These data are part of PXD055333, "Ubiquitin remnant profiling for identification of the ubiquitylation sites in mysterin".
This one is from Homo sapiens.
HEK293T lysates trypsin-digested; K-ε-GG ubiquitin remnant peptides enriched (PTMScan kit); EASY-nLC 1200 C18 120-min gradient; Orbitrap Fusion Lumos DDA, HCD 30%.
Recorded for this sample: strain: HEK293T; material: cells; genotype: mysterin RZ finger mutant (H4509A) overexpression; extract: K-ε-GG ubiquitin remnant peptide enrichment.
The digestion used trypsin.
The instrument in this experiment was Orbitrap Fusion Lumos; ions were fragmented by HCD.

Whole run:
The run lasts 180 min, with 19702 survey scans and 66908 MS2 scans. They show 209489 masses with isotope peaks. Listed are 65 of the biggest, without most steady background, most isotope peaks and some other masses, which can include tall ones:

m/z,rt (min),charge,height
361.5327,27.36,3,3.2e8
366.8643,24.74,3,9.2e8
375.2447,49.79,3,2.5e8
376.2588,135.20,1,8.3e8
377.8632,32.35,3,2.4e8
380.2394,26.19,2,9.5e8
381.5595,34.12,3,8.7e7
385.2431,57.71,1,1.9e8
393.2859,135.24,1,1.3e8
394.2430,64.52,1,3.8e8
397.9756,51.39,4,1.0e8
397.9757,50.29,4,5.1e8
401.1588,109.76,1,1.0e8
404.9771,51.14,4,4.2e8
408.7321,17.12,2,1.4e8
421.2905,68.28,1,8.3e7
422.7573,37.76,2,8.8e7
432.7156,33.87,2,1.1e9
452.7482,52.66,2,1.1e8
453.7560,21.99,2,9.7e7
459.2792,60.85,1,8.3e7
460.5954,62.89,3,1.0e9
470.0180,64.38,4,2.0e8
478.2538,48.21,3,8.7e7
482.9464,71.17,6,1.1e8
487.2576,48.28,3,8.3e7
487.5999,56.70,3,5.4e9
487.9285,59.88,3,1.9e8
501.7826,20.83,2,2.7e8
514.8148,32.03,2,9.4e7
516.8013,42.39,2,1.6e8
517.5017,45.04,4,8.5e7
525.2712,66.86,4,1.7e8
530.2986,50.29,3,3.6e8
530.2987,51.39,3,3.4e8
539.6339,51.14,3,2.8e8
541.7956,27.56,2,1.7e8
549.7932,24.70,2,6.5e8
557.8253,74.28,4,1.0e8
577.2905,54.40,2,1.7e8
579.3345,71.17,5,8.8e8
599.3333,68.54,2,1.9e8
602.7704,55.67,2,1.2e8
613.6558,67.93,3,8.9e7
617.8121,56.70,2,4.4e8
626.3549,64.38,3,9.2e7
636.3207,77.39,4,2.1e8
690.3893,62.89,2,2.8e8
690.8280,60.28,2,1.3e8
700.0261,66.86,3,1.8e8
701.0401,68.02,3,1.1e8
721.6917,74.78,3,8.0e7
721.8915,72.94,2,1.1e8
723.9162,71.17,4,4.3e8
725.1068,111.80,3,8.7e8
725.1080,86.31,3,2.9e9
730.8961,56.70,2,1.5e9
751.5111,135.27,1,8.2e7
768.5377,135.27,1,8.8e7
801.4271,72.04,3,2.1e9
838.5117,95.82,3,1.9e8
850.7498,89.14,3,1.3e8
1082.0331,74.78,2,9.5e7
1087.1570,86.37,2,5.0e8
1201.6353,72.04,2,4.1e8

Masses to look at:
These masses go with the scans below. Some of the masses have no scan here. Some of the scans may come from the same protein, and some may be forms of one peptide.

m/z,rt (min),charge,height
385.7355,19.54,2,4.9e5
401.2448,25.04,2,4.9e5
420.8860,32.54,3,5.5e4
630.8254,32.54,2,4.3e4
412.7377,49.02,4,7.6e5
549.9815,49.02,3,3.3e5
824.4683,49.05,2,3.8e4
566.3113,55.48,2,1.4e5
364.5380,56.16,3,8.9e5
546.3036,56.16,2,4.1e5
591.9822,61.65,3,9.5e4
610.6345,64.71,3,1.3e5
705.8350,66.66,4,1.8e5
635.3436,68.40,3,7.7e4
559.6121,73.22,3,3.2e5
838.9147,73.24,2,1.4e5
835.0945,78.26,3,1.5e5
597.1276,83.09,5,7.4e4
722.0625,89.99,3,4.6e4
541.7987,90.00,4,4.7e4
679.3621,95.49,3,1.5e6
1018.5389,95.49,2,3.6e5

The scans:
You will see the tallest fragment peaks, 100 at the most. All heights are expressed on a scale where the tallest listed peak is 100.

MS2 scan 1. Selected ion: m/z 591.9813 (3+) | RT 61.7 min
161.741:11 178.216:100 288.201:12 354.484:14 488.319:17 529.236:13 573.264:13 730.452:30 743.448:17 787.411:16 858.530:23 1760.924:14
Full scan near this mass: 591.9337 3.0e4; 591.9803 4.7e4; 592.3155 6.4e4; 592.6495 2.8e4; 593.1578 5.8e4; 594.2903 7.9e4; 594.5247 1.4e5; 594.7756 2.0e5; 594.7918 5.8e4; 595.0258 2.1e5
Fragment matches:
y2: 288.20
y4: 488.32
y5: 730.45
y6: 858.53
Proposed sequence: C(cam)QGNLETLQK(gg)TVLR
Confidence in the match: 90%
Runners-up: none in contention
Source protein: General transcription and DNA repair factor IIH helicase subunit XPD (ERCC2, P18074)

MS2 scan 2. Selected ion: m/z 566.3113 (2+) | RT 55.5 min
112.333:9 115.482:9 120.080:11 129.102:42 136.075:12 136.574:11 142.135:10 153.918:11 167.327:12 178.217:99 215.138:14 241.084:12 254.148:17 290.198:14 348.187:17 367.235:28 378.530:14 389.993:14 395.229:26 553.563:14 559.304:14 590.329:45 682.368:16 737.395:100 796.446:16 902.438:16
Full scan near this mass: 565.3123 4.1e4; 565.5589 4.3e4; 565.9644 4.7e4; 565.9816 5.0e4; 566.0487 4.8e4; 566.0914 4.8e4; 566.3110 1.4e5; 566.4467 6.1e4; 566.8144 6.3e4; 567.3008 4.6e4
Fragment matches:
y3: 348.19
y4: 590.33
y5: 737.40
b4: 395.23
y1-H2O: 129.10
a3: 254.15
a4: 367.24
imm. F: 120.08
Proposed sequence: (pyro)-QGIIFK(gg)NSK
Confidence in the match: 90%
Runners-up: none in contention
Source protein: FACT complex subunit SSRP1 (SSRP1, Q08945)

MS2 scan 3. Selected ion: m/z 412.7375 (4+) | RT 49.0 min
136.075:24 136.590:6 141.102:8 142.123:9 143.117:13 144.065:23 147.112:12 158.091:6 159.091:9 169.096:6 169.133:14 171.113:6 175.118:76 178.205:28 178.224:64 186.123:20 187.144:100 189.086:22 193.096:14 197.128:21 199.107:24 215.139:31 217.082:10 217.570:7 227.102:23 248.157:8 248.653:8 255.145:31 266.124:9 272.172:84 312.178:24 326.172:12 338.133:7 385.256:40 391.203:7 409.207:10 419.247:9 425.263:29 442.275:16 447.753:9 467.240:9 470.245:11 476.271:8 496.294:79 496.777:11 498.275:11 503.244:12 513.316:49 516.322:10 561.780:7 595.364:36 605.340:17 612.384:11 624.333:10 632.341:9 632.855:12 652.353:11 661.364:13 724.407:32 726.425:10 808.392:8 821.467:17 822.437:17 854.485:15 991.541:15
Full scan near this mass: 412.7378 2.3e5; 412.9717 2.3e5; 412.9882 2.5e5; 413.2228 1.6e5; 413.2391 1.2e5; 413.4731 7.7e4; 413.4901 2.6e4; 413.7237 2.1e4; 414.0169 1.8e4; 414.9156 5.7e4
Fragment matches:
y1: 175.12
y2: 272.17
y2^2: 136.59
y3: 385.26
y4: 513.32
y5: 612.38
y6: 726.43
y7: 854.49
y8: 991.54
b2: 215.14
b10^2: 632.34
y1-NH3: 158.09
y2-NH3: 255.15
y10-NH3^2: 652.35
b2-H2O: 197.13
a2: 187.14
internal HQ: 266.12
Proposed sequence: ITLSK(gg)HQNVQLPR
Confidence in the match: 99%
Runners-up: none in contention
Source protein: Polypyrimidine tract-binding protein 1 (PTBP1, P26599)

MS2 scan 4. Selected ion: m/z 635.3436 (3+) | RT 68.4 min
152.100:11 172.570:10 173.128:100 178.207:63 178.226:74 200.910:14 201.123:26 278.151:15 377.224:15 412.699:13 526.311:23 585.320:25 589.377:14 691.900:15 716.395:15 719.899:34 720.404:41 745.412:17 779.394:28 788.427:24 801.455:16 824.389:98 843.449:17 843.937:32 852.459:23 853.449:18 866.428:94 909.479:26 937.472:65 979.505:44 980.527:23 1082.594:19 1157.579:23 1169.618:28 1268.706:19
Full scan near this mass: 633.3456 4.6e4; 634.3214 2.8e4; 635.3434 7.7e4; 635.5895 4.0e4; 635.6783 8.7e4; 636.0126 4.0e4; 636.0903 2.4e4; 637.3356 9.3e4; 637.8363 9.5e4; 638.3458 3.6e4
Fragment matches:
y2: 278.15
y3: 377.22
y7: 779.39
y8: 866.43
y9: 979.51
y12^2: 716.40
y14^2: 788.43
y15^2: 852.46
b2: 201.12
y15-H2O^2: 843.45
y15-NH3^2: 843.94
a2: 173.13
Proposed sequence: SIQSGPLK(gg)ISSVSEVMK
Confidence in the match: 99%
Runners-up: none in contention
Source protein: MICOS complex subunit MIC60 (IMMT, Q16891)

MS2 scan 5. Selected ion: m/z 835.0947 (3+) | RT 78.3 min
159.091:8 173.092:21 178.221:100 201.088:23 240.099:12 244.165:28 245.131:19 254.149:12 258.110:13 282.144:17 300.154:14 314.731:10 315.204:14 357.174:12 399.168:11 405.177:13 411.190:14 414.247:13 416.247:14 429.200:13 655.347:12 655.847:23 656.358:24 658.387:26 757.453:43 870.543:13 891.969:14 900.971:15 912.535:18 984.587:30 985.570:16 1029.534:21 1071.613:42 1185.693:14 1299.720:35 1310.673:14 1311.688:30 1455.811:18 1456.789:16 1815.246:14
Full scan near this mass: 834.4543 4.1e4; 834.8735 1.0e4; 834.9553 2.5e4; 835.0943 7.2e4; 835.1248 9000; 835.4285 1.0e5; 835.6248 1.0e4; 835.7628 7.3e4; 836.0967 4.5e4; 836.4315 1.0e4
Fragment matches:
y2: 244.17
y3: 315.20
y4: 416.25
y5: 658.39
y6: 757.45
y7: 870.54
y8: 984.59
y9: 1071.61
y11: 1299.72
y13: 1455.81
b2: 201.09
b3: 300.15
b4: 429.20
y16-NH3^2: 891.97
y18-NH3^2: 1029.53
b3-H2O: 282.14
b4-H2O: 411.19
a2: 173.09
internal VEQ: 357.17
internal EQF: 405.18
Proposed sequence: EAVEQFESQGVDLSNIVK(gg)TAPK
Confidence in the match: 99%
Runners-up: none in contention
Source protein: Armadillo repeat-containing protein 6 (ARMC6, Q6NXE6)

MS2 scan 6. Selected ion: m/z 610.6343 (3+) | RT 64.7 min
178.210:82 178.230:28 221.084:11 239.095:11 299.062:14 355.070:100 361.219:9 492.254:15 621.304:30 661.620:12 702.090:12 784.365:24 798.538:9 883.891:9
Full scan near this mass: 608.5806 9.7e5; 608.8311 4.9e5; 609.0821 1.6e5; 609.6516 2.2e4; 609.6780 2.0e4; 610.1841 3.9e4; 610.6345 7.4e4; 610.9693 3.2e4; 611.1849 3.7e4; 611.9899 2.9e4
Fragment matches:
y3: 361.22
y4: 492.25
y5: 621.30
y6: 784.37
Proposed sequence: LTK(gg)NMSGSLYEMVSR
Confidence in the match: 90%
Runners-up: none in contention
Source protein: FACT complex subunit SSRP1 (SSRP1, Q08945)

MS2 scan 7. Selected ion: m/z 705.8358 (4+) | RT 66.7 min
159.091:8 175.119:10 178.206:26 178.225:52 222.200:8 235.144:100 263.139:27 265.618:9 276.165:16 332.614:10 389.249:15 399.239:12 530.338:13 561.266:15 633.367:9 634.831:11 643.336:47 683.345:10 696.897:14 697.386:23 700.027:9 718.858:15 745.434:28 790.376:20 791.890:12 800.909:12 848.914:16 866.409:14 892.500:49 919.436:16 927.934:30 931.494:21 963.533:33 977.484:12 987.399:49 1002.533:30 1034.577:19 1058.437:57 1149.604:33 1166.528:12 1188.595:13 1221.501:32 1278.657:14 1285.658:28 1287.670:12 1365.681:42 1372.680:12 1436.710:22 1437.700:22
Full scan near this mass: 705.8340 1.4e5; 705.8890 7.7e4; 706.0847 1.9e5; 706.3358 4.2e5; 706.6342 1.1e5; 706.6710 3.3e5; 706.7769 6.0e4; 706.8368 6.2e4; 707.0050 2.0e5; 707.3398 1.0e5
Fragment matches:
y1: 175.12
y3: 530.34
y7: 931.49
y8: 1002.53
y9: 1188.60
y10: 1285.66
y10^2: 643.34
y11: 1372.68
b3: 399.24
b8: 987.40
b9: 1058.44
b10: 1221.50
y13-NH3^2: 791.89
imm. W: 159.09
Proposed sequence: RLEENDDDAYLNSPWADNTALK(gg)R
Confidence in the match: 99%
Runners-up: none in contention
Source protein: Cilia- and flagella-associated protein 298 (CFAP298, P57076)

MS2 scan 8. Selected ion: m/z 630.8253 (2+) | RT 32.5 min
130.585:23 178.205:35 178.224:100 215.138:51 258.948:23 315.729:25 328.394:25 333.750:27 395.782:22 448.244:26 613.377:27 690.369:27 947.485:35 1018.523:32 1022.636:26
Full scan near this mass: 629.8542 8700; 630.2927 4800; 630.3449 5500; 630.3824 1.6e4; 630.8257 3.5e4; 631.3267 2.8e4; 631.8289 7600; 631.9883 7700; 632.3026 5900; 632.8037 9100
Fragment matches:
y4: 448.24
y5: 690.37
y7: 947.49
y8: 1018.52
a2: 215.14
Proposed sequence: ELAEQK(gg)ATEK
Confidence in the match: 90%
Runners-up: none in contention
Source protein: MICOS complex subunit MIC60 (IMMT, Q16891)

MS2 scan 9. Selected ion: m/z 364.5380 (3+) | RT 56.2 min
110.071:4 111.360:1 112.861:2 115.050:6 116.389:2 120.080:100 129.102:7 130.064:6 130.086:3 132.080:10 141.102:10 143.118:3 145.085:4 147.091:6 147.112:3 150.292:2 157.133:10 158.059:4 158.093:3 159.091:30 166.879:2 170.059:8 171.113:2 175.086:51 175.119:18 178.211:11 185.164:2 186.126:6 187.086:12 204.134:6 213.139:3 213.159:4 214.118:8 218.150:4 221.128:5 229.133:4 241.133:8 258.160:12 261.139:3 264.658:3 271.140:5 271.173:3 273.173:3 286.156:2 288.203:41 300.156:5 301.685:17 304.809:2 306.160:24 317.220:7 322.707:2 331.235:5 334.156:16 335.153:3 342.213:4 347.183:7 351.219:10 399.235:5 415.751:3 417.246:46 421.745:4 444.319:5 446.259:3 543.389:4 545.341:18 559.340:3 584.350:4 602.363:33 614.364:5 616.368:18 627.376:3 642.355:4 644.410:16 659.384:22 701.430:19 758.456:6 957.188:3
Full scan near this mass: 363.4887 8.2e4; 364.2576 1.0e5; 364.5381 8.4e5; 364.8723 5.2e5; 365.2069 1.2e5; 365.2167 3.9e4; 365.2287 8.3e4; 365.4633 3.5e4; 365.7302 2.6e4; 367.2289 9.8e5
Fragment matches:
y1: 175.12
y2: 288.20
y3: 417.25
y4: 659.38
y5: 758.46
b2: 334.16
y1-NH3: 158.09
y2-NH3: 271.17
y3-H2O: 399.24
y4-NH3: 642.36
a2: 306.16
internal WV-CO: 258.16
internal WV: 286.16
internal VK(gg): 342.21
imm. F: 120.08
imm. W: 159.09
Proposed sequence: FWVK(gg)ELR
Confidence in the match: 90%
Runners-up: none in contention
Source protein: Ras-related protein Rab-24 (RAB24, Q969Q5)

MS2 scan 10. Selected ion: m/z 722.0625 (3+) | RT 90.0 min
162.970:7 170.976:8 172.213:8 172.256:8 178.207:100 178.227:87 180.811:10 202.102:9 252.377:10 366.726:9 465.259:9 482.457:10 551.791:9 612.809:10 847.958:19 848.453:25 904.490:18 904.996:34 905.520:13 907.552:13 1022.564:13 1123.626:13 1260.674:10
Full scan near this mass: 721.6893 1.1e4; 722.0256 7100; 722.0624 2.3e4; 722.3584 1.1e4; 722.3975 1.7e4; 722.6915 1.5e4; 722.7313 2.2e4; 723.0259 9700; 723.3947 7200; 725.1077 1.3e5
Fragment matches:
y7: 907.55
y8: 1022.56
y9: 1123.63
y14^2: 847.96
y15^2: 904.49
y14^2 isotope: 848.45
y15^2 isotope: 905.00
Proposed sequence: NK(gg)LDLETLTDILQHQIR
Confidence in the match: 90%
Runners-up: none in contention
Source protein: Arylamine N-acetyltransferase 1 (NAT1, P18440)

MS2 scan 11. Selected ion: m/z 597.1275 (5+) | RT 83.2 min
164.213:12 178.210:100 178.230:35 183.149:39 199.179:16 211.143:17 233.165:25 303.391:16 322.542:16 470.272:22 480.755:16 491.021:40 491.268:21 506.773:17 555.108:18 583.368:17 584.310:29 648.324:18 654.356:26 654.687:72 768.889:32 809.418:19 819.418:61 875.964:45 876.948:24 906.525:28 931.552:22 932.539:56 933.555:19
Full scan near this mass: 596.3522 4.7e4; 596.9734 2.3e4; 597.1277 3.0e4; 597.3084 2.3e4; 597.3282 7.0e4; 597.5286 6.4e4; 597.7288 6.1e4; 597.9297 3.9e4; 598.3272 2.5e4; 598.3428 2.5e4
Fragment matches:
y11^2: 648.32
y14^2: 768.89
y15^2: 819.42
y16^2: 875.96
y16^3: 584.31
y18^3: 654.36
b7: 809.42
y4-H2O: 470.27
Proposed sequence: (pyro)-QDLVK(gg)AGVLPLLTGAITHHGHHTDVVR
Confidence in the match: 60%
Runners-up: none in contention
Source protein: Armadillo repeat-containing protein 6 (ARMC6, Q6NXE6), if the peptide is right

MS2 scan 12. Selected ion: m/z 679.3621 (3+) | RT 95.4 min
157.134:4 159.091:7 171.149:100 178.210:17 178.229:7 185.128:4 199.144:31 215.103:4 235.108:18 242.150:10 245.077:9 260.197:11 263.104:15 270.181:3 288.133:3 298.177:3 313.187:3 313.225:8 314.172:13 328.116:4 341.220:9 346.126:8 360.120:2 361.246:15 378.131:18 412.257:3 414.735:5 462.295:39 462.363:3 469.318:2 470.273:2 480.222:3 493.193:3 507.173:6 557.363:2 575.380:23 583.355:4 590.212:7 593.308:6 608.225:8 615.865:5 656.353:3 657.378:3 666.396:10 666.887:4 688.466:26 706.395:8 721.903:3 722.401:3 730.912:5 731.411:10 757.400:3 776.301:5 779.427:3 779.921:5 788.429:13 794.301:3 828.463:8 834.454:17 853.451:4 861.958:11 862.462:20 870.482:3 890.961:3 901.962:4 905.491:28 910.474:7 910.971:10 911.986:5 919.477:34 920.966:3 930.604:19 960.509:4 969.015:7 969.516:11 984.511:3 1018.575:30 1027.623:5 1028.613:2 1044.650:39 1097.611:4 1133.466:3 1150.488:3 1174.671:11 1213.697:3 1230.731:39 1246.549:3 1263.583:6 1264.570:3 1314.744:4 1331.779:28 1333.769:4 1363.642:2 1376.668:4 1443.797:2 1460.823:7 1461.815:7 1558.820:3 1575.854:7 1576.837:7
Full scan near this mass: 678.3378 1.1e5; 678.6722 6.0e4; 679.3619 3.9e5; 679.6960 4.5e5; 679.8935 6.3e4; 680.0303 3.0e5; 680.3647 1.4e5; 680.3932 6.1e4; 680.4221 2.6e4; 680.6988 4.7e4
Fragment matches:
y2: 260.20
y3: 361.25
y4: 462.30
y5: 575.38
y6: 688.47
y7: 930.60
y8: 1044.65
y9: 1230.73
y9^2: 615.87
y10: 1331.78
y10^2: 666.40
y11: 1460.82
y11^2: 730.91
y12: 1575.85
y12^2: 788.43
y13^2: 861.96
y14^2: 919.48
y15^2: 969.02
b2: 199.14
b3: 314.17
y5-H2O: 557.36
y8-NH3: 1027.62
y9-NH3: 1213.70
y10-NH3: 1314.74
y10-H2O^2: 657.38
y11-NH3: 1443.80
y11-H2O^2: 721.90
y11-NH3^2: 722.40
y12-NH3: 1558.82
y12-H2O^2: 779.43
y12-NH3^2: 779.92
y13-NH3^2: 853.45
y14-H2O^2: 910.47
y14-NH3^2: 910.97
y15-NH3^2: 960.51
a2: 171.15
internal VD: 215.10
internal DF-CO: 235.11
internal DE: 245.08
internal DF: 263.10
internal DET-H2O: 328.12
internal DET: 346.13
internal DFD: 378.13
internal K(gg)LL: 469.32
internal NK(gg)L: 470.27
internal FDET: 493.19
internal DFDE: 507.17
internal WNK(gg)L: 656.35
imm. W: 159.09
y13^2 isotope: 862.46
y15^2 isotope: 969.52
y11 isotope: 1461.82
Proposed sequence: VVDFDETWNK(gg)LLTTIK
Confidence in the match: 99%
Runners-up: none in contention
Source protein: Cullin-2 (CUL2, Q13617)

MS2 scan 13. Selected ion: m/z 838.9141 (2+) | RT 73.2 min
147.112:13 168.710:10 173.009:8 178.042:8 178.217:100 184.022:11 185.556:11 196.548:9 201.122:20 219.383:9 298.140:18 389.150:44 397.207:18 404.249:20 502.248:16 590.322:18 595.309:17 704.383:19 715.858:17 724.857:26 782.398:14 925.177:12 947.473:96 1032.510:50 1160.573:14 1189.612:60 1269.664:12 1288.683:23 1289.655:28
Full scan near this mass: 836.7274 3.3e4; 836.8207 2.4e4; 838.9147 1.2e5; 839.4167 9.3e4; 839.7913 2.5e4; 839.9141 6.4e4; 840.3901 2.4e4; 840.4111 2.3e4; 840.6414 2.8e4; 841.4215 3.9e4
Fragment matches:
y1: 147.11
y4: 404.25
y5: 590.32
y6: 704.38
y8: 947.47
y9: 1189.61
y9^2: 595.31
y10: 1288.68
y11^2: 724.86
b3: 389.15
y11-H2O^2: 715.86
a2: 201.12
Proposed sequence: DLC(cam)VK(gg)GWNWGTVK
Confidence in the match: 99%
Runners-up: none in contention
Source protein: FACT complex subunit SSRP1 (SSRP1, Q08945)

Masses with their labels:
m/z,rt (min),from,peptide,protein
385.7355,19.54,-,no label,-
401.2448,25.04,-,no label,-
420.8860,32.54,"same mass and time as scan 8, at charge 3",ELAEQK(gg)ATEK,IMMT
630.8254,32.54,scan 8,ELAEQK(gg)ATEK,IMMT
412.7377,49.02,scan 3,ITLSK(gg)HQNVQLPR,PTBP1
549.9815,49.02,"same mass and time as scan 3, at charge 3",ITLSK(gg)HQNVQLPR,PTBP1
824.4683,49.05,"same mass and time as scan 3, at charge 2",ITLSK(gg)HQNVQLPR,PTBP1
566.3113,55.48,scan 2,(pyro)-QGIIFK(gg)NSK,SSRP1
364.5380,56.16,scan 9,FWVK(gg)ELR,RAB24
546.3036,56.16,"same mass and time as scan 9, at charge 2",FWVK(gg)ELR,RAB24
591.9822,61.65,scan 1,C(cam)QGNLETLQK(gg)TVLR,ERCC2
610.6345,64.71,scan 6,LTK(gg)NMSGSLYEMVSR,SSRP1
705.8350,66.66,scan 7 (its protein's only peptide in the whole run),RLEENDDDAYLNSPWADNTALK(gg)R,CFAP298 (rests on one peptide)
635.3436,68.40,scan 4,SIQSGPLK(gg)ISSVSEVMK,IMMT
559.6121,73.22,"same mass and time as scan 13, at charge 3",DLC(cam)VK(gg)GWNWGTVK,SSRP1
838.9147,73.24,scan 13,DLC(cam)VK(gg)GWNWGTVK,SSRP1
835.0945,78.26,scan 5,EAVEQFESQGVDLSNIVK(gg)TAPK,ARMC6
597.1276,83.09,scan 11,(pyro)-QDLVK(gg)AGVLPLLTGAITHHGHHTDVVR (uncertain),"ARMC6, if the peptide is right"
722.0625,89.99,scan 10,NK(gg)LDLETLTDILQHQIR,NAT1
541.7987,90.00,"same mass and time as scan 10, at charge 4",NK(gg)LDLETLTDILQHQIR,NAT1
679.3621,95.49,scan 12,VVDFDETWNK(gg)LLTTIK,CUL2
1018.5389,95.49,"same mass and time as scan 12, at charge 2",VVDFDETWNK(gg)LLTTIK,CUL2

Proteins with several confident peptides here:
- Scans 2, 6 and 13: 3 peptides of FACT complex subunit SSRP1 (SSRP1, Q08945). These scans cover residues 28-36, 101-113 and 302-316 of its 709 residues.
- Scans 4 and 8: 2 peptides of MICOS complex subunit MIC60 (IMMT, Q16891). These scans cover residues 103-119 and 418-427 of its 758 residues.